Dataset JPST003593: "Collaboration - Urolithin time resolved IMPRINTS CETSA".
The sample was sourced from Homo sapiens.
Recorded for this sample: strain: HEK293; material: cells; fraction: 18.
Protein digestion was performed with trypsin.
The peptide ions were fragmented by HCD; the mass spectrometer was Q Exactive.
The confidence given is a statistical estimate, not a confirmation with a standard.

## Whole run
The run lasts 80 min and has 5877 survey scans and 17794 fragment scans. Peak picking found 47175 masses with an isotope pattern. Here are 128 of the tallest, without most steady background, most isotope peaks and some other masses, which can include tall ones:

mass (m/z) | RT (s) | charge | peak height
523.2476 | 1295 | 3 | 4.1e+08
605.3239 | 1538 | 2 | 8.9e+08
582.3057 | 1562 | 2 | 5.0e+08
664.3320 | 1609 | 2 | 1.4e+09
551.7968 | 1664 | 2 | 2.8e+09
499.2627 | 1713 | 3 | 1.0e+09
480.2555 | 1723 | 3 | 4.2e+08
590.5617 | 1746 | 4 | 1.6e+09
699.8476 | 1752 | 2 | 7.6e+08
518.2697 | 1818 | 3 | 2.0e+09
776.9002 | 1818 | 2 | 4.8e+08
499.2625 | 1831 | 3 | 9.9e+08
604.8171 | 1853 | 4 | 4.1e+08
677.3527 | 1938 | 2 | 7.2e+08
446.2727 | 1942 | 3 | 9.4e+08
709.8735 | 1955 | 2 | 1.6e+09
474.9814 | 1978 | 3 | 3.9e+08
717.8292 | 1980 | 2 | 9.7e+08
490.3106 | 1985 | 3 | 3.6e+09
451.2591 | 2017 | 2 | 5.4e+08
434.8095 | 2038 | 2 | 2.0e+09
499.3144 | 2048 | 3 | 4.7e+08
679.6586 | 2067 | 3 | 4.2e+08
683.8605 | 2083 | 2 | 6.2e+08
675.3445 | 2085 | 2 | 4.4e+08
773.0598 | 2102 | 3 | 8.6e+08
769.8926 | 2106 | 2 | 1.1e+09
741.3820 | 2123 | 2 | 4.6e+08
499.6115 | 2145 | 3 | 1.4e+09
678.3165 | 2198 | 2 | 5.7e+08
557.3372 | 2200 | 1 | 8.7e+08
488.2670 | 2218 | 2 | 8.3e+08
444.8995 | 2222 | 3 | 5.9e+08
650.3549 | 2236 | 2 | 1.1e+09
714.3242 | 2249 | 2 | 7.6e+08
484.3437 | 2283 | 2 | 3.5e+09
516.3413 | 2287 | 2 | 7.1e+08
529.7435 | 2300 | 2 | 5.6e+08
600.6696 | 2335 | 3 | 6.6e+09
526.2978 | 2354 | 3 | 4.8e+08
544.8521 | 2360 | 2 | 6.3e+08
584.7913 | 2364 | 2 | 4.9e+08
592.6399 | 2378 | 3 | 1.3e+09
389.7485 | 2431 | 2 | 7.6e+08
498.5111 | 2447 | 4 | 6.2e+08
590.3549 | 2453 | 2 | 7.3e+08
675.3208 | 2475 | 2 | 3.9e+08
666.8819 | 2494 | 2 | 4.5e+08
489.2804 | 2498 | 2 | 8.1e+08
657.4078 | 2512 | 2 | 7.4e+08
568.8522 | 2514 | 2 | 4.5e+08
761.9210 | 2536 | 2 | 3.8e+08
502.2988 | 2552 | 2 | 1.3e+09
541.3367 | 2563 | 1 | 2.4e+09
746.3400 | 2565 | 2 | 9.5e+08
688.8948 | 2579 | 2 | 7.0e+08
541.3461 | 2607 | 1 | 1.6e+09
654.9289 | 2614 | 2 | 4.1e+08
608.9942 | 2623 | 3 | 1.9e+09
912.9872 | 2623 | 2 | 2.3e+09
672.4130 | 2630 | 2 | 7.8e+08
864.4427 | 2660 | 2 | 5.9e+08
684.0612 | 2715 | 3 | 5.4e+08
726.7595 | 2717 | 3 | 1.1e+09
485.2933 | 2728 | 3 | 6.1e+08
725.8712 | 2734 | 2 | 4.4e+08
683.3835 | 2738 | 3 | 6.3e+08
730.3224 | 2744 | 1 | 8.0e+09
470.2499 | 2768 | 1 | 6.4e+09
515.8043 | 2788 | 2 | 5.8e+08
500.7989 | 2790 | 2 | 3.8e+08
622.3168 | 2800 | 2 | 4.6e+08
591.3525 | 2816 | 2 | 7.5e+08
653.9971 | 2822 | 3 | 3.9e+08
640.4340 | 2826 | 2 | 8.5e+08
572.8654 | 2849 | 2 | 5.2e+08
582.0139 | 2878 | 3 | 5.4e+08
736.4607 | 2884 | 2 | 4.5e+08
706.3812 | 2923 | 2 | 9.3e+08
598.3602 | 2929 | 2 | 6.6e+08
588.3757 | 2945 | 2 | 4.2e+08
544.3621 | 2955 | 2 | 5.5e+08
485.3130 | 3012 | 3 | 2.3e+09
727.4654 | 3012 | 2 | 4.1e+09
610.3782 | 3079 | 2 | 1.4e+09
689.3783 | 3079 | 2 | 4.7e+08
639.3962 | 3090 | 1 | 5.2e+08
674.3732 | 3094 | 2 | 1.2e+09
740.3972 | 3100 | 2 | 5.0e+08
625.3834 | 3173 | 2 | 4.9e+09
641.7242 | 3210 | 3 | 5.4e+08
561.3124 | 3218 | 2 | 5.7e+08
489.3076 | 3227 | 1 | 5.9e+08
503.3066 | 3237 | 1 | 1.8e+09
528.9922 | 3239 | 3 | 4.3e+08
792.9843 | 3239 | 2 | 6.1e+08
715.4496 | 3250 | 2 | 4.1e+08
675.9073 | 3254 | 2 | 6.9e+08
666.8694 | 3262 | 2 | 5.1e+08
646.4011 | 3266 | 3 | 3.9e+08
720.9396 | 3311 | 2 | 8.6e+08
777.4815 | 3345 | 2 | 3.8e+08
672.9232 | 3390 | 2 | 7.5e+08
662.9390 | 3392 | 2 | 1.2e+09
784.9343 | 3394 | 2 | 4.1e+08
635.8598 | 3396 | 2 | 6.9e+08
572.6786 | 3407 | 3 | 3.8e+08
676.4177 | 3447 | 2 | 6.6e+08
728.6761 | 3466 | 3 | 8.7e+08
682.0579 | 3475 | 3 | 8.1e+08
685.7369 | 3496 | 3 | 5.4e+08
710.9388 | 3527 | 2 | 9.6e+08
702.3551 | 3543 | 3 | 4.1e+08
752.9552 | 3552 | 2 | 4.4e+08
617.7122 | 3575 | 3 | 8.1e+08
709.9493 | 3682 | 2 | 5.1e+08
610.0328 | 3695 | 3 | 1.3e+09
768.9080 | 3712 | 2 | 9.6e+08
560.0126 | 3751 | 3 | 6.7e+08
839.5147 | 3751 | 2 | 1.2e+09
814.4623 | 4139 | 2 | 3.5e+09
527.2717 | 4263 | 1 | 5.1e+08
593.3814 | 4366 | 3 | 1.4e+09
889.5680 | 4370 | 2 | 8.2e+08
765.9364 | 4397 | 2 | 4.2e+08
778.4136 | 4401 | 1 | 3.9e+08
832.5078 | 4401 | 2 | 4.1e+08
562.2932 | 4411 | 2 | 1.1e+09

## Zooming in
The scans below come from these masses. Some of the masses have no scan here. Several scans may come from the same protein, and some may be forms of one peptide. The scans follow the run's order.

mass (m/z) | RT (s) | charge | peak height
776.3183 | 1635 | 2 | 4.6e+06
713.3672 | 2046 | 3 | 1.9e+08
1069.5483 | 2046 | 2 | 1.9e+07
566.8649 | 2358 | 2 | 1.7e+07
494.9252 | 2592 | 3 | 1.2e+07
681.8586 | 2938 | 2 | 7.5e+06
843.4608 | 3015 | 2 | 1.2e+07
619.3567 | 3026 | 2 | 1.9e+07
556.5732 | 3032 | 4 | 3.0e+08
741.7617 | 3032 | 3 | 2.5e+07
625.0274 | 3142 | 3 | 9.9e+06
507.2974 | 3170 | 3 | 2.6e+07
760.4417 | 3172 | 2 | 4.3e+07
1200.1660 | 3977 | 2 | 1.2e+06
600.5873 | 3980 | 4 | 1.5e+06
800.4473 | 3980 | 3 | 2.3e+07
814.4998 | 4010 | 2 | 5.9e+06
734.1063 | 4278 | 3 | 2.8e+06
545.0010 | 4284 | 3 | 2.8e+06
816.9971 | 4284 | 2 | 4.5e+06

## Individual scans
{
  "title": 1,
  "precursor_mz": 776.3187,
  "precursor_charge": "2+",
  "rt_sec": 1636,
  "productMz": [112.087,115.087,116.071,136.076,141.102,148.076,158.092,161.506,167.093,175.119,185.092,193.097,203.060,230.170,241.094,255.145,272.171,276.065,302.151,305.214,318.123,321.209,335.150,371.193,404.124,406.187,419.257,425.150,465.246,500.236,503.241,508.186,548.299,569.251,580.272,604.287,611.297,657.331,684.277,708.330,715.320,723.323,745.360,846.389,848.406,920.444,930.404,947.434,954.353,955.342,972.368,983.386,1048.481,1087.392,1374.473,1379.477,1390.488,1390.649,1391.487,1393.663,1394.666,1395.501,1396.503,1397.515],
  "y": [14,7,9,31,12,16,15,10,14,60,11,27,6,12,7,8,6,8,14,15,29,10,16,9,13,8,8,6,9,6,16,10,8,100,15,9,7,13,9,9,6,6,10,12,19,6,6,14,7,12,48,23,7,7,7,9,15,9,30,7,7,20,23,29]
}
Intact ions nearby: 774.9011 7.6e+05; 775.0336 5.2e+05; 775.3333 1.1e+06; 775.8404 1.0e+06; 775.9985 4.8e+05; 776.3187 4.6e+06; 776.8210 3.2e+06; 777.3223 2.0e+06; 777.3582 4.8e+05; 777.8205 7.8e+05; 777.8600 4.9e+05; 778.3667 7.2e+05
Hits:
1. [TMTpro]-C[Carbamidomethyl]DQC[Carbamidomethyl]DYAC[Carbamidomethyl]R, 99%
Marked peaks: 175.119 y1 | 335.150 y2 | 406.187 y3 | 569.251 y4 | 684.277 y5 | 972.368 y7 | 1087.392 y8 | 465.246 b1 | 580.272 b2 | 708.330 b3 | 983.386 b5 | 158.092 y1-NH3 | 318.123 y2-NH3 | 954.353 y7-H2O | 955.342 y7-NH3 | 276.065 C[Carbamidomethyl]D internal | 404.124 DQC[Carbamidomethyl] internal | 112.087 imm(R-NH3) | 136.076 imm(Y) | 305.214 cleaved tag

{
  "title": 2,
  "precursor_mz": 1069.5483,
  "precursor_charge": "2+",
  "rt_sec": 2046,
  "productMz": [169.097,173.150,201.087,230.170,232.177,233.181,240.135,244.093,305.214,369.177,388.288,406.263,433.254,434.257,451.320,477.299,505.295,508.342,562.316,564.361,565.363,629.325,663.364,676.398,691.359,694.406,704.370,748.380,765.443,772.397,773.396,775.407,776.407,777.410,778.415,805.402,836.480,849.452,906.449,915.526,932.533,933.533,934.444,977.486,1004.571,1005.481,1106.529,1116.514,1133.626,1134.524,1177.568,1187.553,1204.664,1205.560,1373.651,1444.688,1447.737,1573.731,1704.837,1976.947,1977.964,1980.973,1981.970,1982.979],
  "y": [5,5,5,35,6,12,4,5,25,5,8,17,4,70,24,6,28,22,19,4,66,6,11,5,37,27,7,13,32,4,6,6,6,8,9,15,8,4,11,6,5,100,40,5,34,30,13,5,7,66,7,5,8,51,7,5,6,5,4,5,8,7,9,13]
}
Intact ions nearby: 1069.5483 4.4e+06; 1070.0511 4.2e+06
Hits:
1. [TMTpro]-EAGEGGEAEAPAAEGGK[TMTpro], 99%
Marked peaks: 451.320 y1 | 508.342 y2 | 565.363 y3 | 694.406 y4 | 765.443 y5 | 836.480 y6 | 933.533 y7 | 1004.571 y8 | 1447.737 y13 | 1704.837 y16 | 434.257 b1 | 505.295 b2 | 562.316 b3 | 691.359 b4 | 748.380 b5 | 805.402 b6 | 934.444 b7 | 1005.481 b8 | 1134.524 b9 | 1205.560 b10 | 1373.651 b12 | 1444.688 b13 | 1573.731 b14 | 676.398 y4-H2O | 915.526 y7-H2O | 1116.514 b9-H2O | 1187.553 b10-H2O | 406.263 a1 | 477.299 a2 | 663.364 a4 | 777.410 a6 | 906.449 a7 | 977.486 a8 | 1106.529 a9 | 1177.568 a10 | 169.097 AP internal | 201.087 EA internal | 240.135 APA internal | 244.093 GEG internal | 369.177 AEAP internal | 305.214 cleaved tag

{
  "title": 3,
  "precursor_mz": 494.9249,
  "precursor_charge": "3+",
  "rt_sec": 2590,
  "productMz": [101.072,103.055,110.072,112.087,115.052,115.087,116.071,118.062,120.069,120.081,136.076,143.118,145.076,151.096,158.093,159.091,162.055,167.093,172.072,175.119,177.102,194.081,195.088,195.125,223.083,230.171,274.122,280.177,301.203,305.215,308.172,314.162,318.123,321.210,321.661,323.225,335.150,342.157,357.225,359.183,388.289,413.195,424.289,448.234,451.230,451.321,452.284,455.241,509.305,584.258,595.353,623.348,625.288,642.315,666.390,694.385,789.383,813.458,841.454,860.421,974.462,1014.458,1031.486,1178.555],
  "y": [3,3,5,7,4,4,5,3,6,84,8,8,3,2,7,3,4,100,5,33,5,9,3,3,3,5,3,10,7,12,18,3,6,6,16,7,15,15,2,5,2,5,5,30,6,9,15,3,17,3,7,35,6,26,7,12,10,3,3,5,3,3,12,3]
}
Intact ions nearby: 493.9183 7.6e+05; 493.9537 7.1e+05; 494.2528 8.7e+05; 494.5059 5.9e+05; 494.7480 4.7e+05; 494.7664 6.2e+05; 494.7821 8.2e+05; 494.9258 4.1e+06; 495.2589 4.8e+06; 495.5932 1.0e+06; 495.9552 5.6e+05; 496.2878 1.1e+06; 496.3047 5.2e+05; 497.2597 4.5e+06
Hits:
1. [TMTpro]-FGNAFH[Carbamidomethyl]LC[Carbamidomethyl]R, 90%
Marked peaks: 175.119 y1 | 335.150 y2 | 448.234 y3 | 642.315 y4 | 321.661 y4(2+) | 789.383 y5 | 860.421 y6 | 974.462 y7 | 1031.486 y8 | 452.284 b1 | 509.305 b2 | 623.348 b3 | 694.385 b4 | 841.454 b5 | 158.093 y1-NH3 | 318.123 y2-NH3 | 625.288 y4-NH3 | 1014.458 y8-NH3 | 424.289 a1 | 595.353 a3 | 666.390 a4 | 813.458 a5 | 172.072 GN internal | 274.122 LC[Carbamidomethyl] internal | 280.177 H[Carbamidomethyl]L-CO internal | 308.172 H[Carbamidomethyl]L internal | 314.162 FH[Carbamidomethyl]-CO internal | 342.157 FH[Carbamidomethyl] internal | 413.195 AFH[Carbamidomethyl] internal | 455.241 FH[Carbamidomethyl]L internal | 110.072 imm(H) | 112.087 imm(R-NH3) | 120.081 imm(F) | 305.215 cleaved tag

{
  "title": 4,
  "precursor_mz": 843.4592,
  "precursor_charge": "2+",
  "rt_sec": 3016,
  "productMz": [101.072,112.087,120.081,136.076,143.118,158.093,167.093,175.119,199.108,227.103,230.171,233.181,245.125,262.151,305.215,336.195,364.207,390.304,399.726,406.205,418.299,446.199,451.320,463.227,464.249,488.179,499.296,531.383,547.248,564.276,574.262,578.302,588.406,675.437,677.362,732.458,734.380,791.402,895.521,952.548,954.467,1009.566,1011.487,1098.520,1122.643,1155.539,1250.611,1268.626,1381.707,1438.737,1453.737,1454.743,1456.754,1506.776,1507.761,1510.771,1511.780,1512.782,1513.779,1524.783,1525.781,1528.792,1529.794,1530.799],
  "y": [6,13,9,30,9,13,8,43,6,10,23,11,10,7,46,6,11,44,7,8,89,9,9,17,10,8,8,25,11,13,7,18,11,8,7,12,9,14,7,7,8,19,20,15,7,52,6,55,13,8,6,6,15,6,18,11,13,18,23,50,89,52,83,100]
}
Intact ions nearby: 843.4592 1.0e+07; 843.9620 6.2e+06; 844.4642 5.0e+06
Hits:
1. [TMTpro]-LLGSGYGGLTGGSSR, 99%
Marked peaks: 175.119 y1 | 262.151 y2 | 406.205 y4 | 463.227 y5 | 564.276 y6 | 677.362 y7 | 734.380 y8 | 791.402 y9 | 954.467 y10 | 1011.487 y11 | 1098.520 y12 | 1155.539 y13 | 1268.626 y14 | 418.299 b1 | 531.383 b2 | 588.406 b3 | 675.437 b4 | 732.458 b5 | 895.521 b6 | 952.548 b7 | 1009.566 b8 | 1122.643 b9 | 158.093 y1-NH3 | 245.125 y2-NH3 | 446.199 y5-NH3 | 547.248 y6-NH3 | 1250.611 y14-H2O | 390.304 a1 | 112.087 imm(R-NH3) | 136.076 imm(Y) | 305.215 cleaved tag

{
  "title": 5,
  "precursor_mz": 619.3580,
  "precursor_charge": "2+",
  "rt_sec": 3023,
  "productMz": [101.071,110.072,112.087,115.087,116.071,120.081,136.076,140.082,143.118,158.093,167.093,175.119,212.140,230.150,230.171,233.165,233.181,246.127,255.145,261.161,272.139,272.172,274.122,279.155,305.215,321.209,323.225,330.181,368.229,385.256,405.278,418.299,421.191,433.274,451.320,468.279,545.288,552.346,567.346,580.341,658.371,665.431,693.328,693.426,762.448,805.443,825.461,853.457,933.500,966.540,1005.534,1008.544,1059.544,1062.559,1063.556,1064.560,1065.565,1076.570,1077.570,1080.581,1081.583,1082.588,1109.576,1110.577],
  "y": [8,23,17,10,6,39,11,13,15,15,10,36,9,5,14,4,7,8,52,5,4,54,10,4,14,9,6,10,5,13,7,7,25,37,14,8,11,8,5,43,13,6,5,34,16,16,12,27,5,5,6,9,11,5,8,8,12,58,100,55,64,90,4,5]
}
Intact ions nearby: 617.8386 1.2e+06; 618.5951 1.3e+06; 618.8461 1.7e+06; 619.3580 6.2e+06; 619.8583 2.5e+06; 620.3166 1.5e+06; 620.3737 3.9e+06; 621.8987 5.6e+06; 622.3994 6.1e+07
Hits:
1. [TMTpro]-QFLC[Carbamidomethyl]IPR, 99%
Marked peaks: 175.119 y1 | 272.172 y2 | 385.256 y3 | 545.288 y4 | 658.371 y5 | 805.443 y6 | 433.274 b1 | 580.341 b2 | 693.426 b3 | 853.457 b4 | 966.540 b5 | 158.093 y1-NH3 | 255.145 y2-NH3 | 368.229 y3-NH3 | 405.278 a1 | 552.346 a2 | 665.431 a3 | 825.461 a4 | 421.191 FLC[Carbamidomethyl] internal | 101.071 imm(Q) | 112.087 imm(R-NH3) | 120.081 imm(F) | 305.215 cleaved tag

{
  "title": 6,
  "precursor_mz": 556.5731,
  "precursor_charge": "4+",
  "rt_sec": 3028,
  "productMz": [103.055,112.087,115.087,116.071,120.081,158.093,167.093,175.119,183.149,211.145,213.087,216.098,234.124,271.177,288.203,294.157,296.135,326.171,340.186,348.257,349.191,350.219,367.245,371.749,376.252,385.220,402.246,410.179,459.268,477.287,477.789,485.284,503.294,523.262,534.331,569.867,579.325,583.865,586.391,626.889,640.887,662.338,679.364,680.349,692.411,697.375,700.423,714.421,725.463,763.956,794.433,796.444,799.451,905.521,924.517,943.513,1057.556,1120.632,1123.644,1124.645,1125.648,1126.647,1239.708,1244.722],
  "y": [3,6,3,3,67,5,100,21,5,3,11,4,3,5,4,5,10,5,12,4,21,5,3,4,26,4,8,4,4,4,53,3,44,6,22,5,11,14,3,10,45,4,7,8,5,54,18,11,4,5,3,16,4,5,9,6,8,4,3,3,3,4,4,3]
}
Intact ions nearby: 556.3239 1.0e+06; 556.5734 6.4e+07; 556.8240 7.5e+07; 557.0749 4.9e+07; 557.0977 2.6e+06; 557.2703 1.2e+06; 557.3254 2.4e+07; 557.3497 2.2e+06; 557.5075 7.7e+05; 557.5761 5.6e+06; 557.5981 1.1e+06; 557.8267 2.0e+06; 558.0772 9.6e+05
Hits:
1. [TMTpro]-APIRPDIVNFVH[Carbamidomethyl]TNLR, 90%
Marked peaks: 175.119 y1 | 288.203 y2 | 402.246 y3 | 503.294 y4 | 697.375 y5 | 349.191 y5(2+) | 796.444 y6 | 943.513 y7 | 1057.556 y8 | 924.517 y15(2+) | 376.252 b1 | 586.391 b3 | 371.749 b4(2+) | 477.789 b6(2+) | 534.331 b7(2+) | 583.865 b8(2+) | 640.887 b9(2+) | 714.421 b10(2+) | 763.956 b11(2+) | 158.093 y1-NH3 | 271.177 y2-NH3 | 385.220 y3-NH3 | 485.284 y4-H2O | 679.364 y5-H2O | 680.349 y5-NH3 | 340.186 y5-H2O(2+) | 725.463 b4-NH3 | 348.257 a1 | 183.149 PI-CO internal | 211.145 PI internal | 213.087 PD internal | 216.098 TN internal | 294.157 VH[Carbamidomethyl] internal | 296.135 H[Carbamidomethyl]T internal | 326.171 PDI internal | 367.245 PIR internal | 410.179 H[Carbamidomethyl]TN internal | 523.262 H[Carbamidomethyl]TNL internal | 579.325 PIRPD internal | 692.411 PIRPDI internal | 112.087 imm(R-NH3) | 120.081 imm(F)

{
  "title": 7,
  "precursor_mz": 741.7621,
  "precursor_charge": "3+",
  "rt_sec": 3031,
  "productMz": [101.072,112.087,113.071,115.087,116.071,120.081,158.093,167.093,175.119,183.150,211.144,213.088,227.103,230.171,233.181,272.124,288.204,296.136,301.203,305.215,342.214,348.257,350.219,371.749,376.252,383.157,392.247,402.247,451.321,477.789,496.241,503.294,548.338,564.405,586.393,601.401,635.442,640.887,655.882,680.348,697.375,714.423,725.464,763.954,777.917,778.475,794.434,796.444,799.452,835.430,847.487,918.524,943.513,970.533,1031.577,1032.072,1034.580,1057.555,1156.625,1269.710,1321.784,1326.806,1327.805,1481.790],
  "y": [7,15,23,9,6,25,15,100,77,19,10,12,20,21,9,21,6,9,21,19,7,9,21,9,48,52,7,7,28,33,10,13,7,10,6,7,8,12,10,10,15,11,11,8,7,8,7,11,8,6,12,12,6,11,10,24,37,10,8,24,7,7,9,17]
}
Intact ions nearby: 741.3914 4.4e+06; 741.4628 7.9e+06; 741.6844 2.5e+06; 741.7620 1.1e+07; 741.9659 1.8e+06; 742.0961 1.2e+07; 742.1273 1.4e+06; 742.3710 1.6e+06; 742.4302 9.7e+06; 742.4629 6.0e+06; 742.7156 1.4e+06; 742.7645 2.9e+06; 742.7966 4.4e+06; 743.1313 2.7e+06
Same neutral mass as scan 6, in a different charge state and at about the same time. The peaks in common include that scan's y1, y2, y3, y4, y5, y6, y7 and y8.
Hits:
1. [TMTpro]-APIRPDIVNFVH[Carbamidomethyl]TNLR, 90%
Marked peaks: 175.119 y1 | 288.204 y2 | 402.247 y3 | 503.294 y4 | 697.375 y5 | 796.444 y6 | 943.513 y7 | 1057.555 y8 | 1156.625 y9 | 1269.710 y10 | 1481.790 y12 | 376.252 b1 | 586.393 b3 | 371.749 b4(2+) | 477.789 b6(2+) | 640.887 b9(2+) | 714.423 b10(2+) | 763.954 b11(2+) | 158.093 y1-NH3 | 680.348 y5-NH3 | 725.464 b4-NH3 | 348.257 a1 | 112.087 imm(R-NH3) | 120.081 imm(F) | 305.215 cleaved tag

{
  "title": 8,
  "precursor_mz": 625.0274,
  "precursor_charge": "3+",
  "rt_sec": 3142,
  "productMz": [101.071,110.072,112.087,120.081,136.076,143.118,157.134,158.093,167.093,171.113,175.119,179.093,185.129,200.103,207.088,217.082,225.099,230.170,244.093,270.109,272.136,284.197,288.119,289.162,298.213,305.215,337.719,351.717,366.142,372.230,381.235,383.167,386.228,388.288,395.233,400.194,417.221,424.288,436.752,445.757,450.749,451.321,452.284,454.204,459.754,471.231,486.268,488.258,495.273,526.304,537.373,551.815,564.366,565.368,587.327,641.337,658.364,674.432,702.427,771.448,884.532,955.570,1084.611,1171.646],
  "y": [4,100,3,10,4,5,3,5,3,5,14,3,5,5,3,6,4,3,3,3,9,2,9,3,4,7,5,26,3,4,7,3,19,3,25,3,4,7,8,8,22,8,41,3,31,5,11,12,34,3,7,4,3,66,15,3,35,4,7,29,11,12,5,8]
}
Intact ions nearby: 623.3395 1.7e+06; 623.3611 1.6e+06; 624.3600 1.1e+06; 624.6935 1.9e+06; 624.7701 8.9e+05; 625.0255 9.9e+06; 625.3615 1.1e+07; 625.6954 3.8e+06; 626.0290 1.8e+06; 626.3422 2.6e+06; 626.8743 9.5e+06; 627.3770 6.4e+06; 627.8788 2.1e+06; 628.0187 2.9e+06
Hits:
1. [TMTpro]-FLHSEALLAVAQNR, 99%
Marked peaks: 175.119 y1 | 289.162 y2 | 417.221 y3 | 488.258 y4 | 587.327 y5 | 658.364 y6 | 771.448 y7 | 386.228 y7(2+) | 884.532 y8 | 955.570 y9 | 1084.611 y10 | 1171.646 y11 | 452.284 b1 | 565.368 b2 | 702.427 b3 | 351.717 b3(2+) | 395.233 b4(2+) | 459.754 b5(2+) | 495.273 b6(2+) | 551.815 b7(2+) | 158.093 y1-NH3 | 272.136 y2-NH3 | 400.194 y3-NH3 | 471.231 y4-NH3 | 641.337 y6-NH3 | 450.749 b5-H2O(2+) | 486.268 b6-H2O(2+) | 424.288 a1 | 537.373 a2 | 674.432 a3 | 143.118 AV-CO internal | 157.134 AL-CO internal | 171.113 AV internal | 185.129 AL internal | 200.103 AQ internal | 207.088 HS-H2O internal | 217.082 SE internal | 225.099 HS internal | 270.109 SEA-H2O internal | 284.197 LAV internal | 288.119 SEA internal | 298.213 ALL internal | 101.071 imm(Q) | 110.072 imm(H) | 112.087 imm(R-NH3) | 120.081 imm(F) | 305.215 cleaved tag

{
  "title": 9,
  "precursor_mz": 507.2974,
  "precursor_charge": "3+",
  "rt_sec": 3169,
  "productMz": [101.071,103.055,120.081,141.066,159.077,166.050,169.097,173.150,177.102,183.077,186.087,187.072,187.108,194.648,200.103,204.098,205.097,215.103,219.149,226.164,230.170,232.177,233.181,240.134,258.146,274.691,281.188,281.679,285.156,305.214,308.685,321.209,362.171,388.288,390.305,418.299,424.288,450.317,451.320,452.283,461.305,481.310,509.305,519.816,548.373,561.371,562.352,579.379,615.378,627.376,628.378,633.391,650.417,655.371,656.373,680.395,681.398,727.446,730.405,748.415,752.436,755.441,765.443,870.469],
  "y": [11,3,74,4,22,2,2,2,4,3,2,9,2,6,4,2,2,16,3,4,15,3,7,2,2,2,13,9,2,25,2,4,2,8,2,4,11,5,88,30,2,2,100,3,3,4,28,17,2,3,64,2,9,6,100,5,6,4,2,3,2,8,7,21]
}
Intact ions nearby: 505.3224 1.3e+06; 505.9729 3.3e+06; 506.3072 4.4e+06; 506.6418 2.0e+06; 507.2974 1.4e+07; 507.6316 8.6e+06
Hits:
1. [TMTpro]-FGFVDAQK[TMTpro], 99%
Marked peaks: 451.320 y1 | 226.164 y1(2+) | 579.379 y2 | 650.417 y3 | 765.443 y4 | 452.283 b1 | 509.305 b2 | 656.373 b3 | 755.441 b4 | 870.469 b5 | 561.371 y2-H2O | 562.352 y2-NH3 | 281.679 y2-NH3(2+) | 633.391 y3-NH3 | 748.415 y4-NH3 | 424.288 a1 | 481.310 a2 | 628.378 a3 | 727.446 a4 | 159.077 DA-CO internal | 177.102 GF-CO internal | 187.072 DA internal | 187.108 VD-CO internal | 200.103 AQ internal | 205.097 GF internal | 215.103 VD internal | 362.171 FVD internal | 101.071 imm(Q) | 120.081 imm(F) | 305.214 cleaved tag

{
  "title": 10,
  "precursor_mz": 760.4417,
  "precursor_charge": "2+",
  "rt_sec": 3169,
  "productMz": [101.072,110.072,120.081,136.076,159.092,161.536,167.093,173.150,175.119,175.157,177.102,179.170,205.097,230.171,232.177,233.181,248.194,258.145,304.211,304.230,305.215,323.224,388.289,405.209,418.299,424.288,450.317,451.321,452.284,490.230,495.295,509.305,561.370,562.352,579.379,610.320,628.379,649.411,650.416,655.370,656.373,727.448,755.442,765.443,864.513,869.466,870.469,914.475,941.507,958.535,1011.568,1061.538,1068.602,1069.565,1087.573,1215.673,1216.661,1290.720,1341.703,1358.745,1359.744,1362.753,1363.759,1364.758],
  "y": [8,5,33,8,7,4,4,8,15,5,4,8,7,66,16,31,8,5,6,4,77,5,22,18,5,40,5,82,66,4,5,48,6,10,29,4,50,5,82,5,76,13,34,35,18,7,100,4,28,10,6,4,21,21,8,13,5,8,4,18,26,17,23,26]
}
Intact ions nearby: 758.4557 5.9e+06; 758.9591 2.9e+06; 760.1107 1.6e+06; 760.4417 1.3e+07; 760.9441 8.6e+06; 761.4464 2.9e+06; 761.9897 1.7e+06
The same neutral mass as scan 9, at another charge and at about the same time. Shared peaks include scan 9's b2, b3, b4, b5, y1, y2, y3 and y4.
Hits:
1. [TMTpro]-FGFVDAQK[TMTpro], 99%
Marked peaks: 451.321 y1 | 579.379 y2 | 650.416 y3 | 765.443 y4 | 864.513 y5 | 1068.602 y7 | 452.284 b1 | 509.305 b2 | 656.373 b3 | 755.442 b4 | 870.469 b5 | 941.507 b6 | 1069.565 b7 | 561.370 y2-H2O | 562.352 y2-NH3 | 424.288 a1 | 628.379 a3 | 727.448 a4 | 177.102 GF-CO internal | 205.097 GF internal | 101.072 imm(Q) | 120.081 imm(F) | 305.215 cleaved tag

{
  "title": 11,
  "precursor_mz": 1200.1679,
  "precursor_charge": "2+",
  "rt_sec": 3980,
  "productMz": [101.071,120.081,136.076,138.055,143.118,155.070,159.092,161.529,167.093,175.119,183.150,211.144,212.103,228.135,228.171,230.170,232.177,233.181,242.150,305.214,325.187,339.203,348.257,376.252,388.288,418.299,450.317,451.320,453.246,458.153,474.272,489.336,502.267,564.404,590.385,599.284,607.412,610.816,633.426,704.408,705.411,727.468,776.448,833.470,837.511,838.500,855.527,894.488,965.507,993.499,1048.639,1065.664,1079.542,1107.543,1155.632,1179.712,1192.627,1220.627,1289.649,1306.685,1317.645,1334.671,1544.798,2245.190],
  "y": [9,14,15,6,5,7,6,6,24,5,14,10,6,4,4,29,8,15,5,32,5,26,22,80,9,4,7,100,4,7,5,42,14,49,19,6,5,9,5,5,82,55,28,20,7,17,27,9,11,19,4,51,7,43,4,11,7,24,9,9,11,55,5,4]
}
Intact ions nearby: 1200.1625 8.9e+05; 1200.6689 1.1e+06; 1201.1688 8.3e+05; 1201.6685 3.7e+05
Hits:
1. [TMTpro]-ALTDAGC[Carbamidomethyl]NLNPLQYIK[TMTpro], 99%
Marked peaks: 451.320 y1 | 564.404 y2 | 727.468 y3 | 855.527 y4 | 1065.664 y6 | 1179.712 y7 | 376.252 b1 | 489.336 b2 | 590.385 b3 | 705.411 b4 | 776.448 b5 | 833.470 b6 | 993.499 b7 | 1107.543 b8 | 1220.627 b9 | 1334.671 b10 | 1544.798 b12 | 837.511 y4-H2O | 838.500 y4-NH3 | 1048.639 y6-NH3 | 1317.645 b10-NH3 | 348.257 a1 | 965.507 a7 | 1079.542 a8 | 1192.627 a9 | 183.150 PL-CO internal | 211.144 PL internal | 212.103 NP internal | 228.135 NL internal | 242.150 LQ internal | 325.187 LNP internal | 339.203 PLQ internal | 453.246 NPLQ internal | 502.267 PLQY internal | 101.071 imm(Q) | 136.076 imm(Y) | 305.214 cleaved tag

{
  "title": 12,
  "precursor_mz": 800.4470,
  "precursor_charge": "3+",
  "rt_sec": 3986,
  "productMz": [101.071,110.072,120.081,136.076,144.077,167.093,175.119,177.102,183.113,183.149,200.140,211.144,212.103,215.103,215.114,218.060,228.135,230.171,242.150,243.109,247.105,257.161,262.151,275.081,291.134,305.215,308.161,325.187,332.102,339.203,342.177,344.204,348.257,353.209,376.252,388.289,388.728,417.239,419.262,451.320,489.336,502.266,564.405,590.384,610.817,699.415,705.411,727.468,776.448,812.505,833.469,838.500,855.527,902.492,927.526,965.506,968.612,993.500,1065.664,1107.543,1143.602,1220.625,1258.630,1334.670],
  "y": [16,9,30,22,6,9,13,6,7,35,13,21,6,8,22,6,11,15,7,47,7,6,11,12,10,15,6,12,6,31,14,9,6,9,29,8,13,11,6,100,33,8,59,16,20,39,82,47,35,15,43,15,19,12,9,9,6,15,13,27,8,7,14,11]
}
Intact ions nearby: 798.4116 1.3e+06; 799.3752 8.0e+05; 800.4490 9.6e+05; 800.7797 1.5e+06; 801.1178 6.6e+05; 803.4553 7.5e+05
The same neutral mass as scan 11, at another charge and at about the same time. The peaks in common include scan 11's b8, b9, b10, y1, y2, y3, y4 and y6.
Hits:
1. [TMTpro]-ALTDAGC[Carbamidomethyl]NLNPLQYIK[TMTpro], 99%
Marked peaks: 451.320 y1 | 564.405 y2 | 727.468 y3 | 855.527 y4 | 968.612 y5 | 1065.664 y6 | 376.252 b1 | 489.336 b2 | 590.384 b3 | 705.411 b4 | 776.448 b5 | 833.469 b6 | 993.500 b7 | 1107.543 b8 | 1220.625 b9 | 1334.670 b10 | 838.500 y4-NH3 | 348.257 a1 | 965.506 a7 | 183.149 PL-CO internal | 200.140 NL-CO internal | 211.144 PL internal | 212.103 NP internal | 218.060 GC[Carbamidomethyl] internal | 228.135 NL internal | 242.150 LQ internal | 275.081 C[Carbamidomethyl]N internal | 325.187 LNP internal | 332.102 GC[Carbamidomethyl]N internal | 339.203 PLQ internal | 342.177 NLN internal | 502.266 PLQY internal | 101.071 imm(Q) | 136.076 imm(Y) | 305.215 cleaved tag

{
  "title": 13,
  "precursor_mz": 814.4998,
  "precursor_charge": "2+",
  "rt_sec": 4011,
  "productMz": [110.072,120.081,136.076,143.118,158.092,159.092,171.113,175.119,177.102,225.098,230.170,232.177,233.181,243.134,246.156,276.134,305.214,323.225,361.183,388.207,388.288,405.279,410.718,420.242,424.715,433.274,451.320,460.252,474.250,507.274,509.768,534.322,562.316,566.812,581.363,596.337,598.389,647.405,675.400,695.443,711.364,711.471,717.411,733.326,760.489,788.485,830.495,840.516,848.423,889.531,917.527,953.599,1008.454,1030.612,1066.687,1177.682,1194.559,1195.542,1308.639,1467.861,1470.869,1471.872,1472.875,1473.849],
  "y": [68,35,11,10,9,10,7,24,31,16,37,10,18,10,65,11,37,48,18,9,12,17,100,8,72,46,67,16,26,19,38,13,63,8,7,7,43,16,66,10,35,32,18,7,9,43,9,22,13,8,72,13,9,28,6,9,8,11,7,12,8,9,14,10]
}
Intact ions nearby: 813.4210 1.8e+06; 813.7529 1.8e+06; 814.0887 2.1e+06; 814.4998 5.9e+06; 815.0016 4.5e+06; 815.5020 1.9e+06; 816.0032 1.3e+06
Hits:
1. [TMTpro]-QELLELFK[TMTpro], 99%
Marked peaks: 451.320 y1 | 598.389 y2 | 711.471 y3 | 840.516 y4 | 953.599 y5 | 1066.687 y6 | 433.274 b1 | 562.316 b2 | 675.400 b3 | 788.485 b4 | 917.527 b5 | 1030.612 b6 | 1177.682 b7 | 581.363 y2-NH3 | 405.279 a1 | 534.322 a2 | 647.405 a3 | 760.489 a4 | 889.531 a5 | 120.081 imm(F) | 305.214 cleaved tag

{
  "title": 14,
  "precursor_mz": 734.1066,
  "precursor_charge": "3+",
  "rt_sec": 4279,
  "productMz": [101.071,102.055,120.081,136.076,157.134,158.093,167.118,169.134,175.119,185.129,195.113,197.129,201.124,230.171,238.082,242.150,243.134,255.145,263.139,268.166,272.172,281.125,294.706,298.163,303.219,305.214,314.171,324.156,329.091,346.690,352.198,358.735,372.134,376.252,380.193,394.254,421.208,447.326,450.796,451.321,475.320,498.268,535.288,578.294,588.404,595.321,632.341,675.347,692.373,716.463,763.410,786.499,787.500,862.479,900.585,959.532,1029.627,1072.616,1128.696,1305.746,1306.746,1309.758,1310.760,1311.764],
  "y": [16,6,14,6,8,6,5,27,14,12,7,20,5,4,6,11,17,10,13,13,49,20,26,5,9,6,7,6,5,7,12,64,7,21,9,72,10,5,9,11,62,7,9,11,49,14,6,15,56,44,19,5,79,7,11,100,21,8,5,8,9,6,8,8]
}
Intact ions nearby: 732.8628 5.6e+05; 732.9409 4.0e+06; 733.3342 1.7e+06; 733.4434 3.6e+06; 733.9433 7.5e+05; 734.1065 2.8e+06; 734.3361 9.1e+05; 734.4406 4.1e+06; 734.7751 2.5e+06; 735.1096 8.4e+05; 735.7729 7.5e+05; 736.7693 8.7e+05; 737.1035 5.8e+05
Hits:
1. [TMTpro]-AVLQALEVLPVAPPPEPR, 99%
Marked peaks: 175.119 y1 | 272.172 y2 | 498.268 y4 | 595.321 y5 | 298.163 y5(2+) | 692.373 y6 | 346.690 y6(2+) | 763.410 y7 | 862.479 y8 | 959.532 y9 | 1072.616 y10 | 376.252 b1 | 475.320 b2 | 588.404 b3 | 716.463 b4 | 787.500 b5 | 900.585 b6 | 1029.627 b7 | 1128.696 b8 | 158.093 y1-NH3 | 255.145 y2-NH3 | 578.294 y5-NH3 | 675.347 y6-NH3 | 447.326 a2 | 157.134 AL-CO internal | 167.118 PP-CO internal | 169.134 PV-CO internal | 185.129 AL internal | 195.113 PP internal | 197.129 PV internal | 242.150 LQ internal | 243.134 LE internal | 268.166 PVA internal | 314.171 ALE internal | 324.156 PPE internal | 421.208 PPPE internal | 101.071 imm(Q) | 102.055 imm(E) | 305.214 cleaved tag

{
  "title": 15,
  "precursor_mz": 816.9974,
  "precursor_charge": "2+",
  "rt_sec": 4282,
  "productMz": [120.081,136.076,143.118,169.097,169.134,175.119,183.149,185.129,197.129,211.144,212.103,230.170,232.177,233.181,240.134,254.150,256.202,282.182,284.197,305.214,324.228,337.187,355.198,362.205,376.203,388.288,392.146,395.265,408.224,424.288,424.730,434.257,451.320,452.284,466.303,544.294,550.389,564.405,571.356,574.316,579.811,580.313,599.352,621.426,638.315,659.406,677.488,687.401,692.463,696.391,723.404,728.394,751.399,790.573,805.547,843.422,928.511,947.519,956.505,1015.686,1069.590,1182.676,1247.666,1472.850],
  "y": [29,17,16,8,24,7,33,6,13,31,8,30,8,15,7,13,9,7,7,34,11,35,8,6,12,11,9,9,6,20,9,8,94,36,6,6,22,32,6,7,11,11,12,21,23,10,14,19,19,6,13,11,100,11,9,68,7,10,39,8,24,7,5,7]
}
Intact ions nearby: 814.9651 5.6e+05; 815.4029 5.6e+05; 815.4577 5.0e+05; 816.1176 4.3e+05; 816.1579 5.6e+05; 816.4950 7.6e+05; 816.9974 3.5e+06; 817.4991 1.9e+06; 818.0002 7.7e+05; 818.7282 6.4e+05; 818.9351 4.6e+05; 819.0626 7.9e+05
Hits:
1. [TMTpro]-FFEDLILK[TMTpro], 99%
Marked peaks: 451.320 y1 | 564.405 y2 | 677.488 y3 | 790.573 y4 | 452.284 b1 | 599.352 b2 | 728.394 b3 | 843.422 b4 | 956.505 b5 | 1069.590 b6 | 1182.676 b7 | 424.288 a1 | 571.356 a2 | 928.511 a5 | 392.146 FED internal | 120.081 imm(F) | 305.214 cleaved tag

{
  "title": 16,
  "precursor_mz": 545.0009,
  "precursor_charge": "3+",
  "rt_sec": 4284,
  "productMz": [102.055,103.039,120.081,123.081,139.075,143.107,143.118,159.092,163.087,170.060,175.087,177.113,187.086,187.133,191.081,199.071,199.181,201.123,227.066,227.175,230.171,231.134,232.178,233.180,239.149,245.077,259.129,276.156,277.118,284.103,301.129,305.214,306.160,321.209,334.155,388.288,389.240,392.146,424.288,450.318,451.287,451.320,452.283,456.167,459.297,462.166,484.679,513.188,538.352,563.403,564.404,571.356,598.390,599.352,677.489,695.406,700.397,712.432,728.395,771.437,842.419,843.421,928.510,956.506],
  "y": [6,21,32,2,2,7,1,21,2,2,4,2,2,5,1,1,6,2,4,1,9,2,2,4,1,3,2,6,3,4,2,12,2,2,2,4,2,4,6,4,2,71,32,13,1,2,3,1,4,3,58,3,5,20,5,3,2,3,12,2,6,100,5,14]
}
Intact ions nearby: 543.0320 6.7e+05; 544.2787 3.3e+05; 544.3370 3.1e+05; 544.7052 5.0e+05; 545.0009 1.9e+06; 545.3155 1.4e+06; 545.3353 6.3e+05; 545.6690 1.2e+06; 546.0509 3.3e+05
Same neutral mass as scan 15, in a different charge state and at about the same time. Recurring here: that scan's b1, b2, b3, b4, b5, y1, y2 and y3.
Hits:
1. [TMTpro]-FFEDLILK[TMTpro], 99%
Marked peaks: 451.320 y1 | 564.404 y2 | 677.489 y3 | 452.283 b1 | 599.352 b2 | 728.395 b3 | 843.421 b4 | 956.506 b5 | 424.288 a1 | 571.356 a2 | 700.397 a3 | 928.510 a5 | 199.181 LI-CO internal | 227.066 ED-H2O internal | 227.175 LI internal | 245.077 ED internal | 277.118 FE internal | 392.146 FED internal | 102.055 imm(E) | 120.081 imm(F) | 305.214 cleaved tag

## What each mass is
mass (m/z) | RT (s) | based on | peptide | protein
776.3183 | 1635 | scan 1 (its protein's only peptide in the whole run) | [TMTpro]-C[Carbamidomethyl]DQC[Carbamidomethyl]DYAC[Carbamidomethyl]R | CTCF (rests on one peptide)
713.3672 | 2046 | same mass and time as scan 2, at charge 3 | [TMTpro]-EAGEGGEAEAPAAEGGK[TMTpro] | MARCKS
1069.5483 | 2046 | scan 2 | [TMTpro]-EAGEGGEAEAPAAEGGK[TMTpro] | MARCKS
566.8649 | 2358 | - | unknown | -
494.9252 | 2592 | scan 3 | [TMTpro]-FGNAFH[Carbamidomethyl]LC[Carbamidomethyl]R | PRPF8
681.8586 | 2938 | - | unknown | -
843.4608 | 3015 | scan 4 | [TMTpro]-LLGSGYGGLTGGSSR | CLASP1
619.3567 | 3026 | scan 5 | [TMTpro]-QFLC[Carbamidomethyl]IPR | LSG1
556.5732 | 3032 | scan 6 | [TMTpro]-APIRPDIVNFVH[Carbamidomethyl]TNLR | RPL4
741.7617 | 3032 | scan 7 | [TMTpro]-APIRPDIVNFVH[Carbamidomethyl]TNLR | RPL4
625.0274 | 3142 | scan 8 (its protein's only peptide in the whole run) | [TMTpro]-FLHSEALLAVAQNR | WDR46 (rests on one peptide)
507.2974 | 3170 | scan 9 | [TMTpro]-FGFVDAQK[TMTpro] | PRPF8
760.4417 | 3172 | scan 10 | [TMTpro]-FGFVDAQK[TMTpro] | PRPF8
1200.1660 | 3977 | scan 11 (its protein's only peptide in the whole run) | [TMTpro]-ALTDAGC[Carbamidomethyl]NLNPLQYIK[TMTpro] | SCFD1 (rests on one peptide)
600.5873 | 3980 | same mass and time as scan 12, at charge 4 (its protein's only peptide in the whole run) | [TMTpro]-ALTDAGC[Carbamidomethyl]NLNPLQYIK[TMTpro] | SCFD1 (rests on one peptide)
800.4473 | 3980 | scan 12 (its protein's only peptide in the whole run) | [TMTpro]-ALTDAGC[Carbamidomethyl]NLNPLQYIK[TMTpro] | SCFD1 (rests on one peptide)
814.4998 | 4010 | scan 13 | [TMTpro]-QELLELFK[TMTpro] | LSG1
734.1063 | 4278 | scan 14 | [TMTpro]-AVLQALEVLPVAPPPEPR | ATAD2
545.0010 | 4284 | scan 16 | [TMTpro]-FFEDLILK[TMTpro] | ATAD2
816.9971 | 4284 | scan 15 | [TMTpro]-FFEDLILK[TMTpro] | ATAD2

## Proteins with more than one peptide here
- Scans 3, 9 and 10: 2 peptides of Pre-mRNA-processing-splicing factor 8 (PRPF8, Q6P2Q9). These scans cover residues 51-58 and 540-548 of its 2335 residues.
- Scans 5 and 13: 2 peptides of Large subunit GTPase 1 homolog (LSG1, Q9H089). These scans cover residues 109-115 and 367-374 of its 658 residues.
- Scans 14, 15 and 16: 2 peptides of ATPase family AAA domain-containing protein 2 (ATAD2, Q6PL18). These scans cover residues 932-939 and 951-968 of its 1390 residues.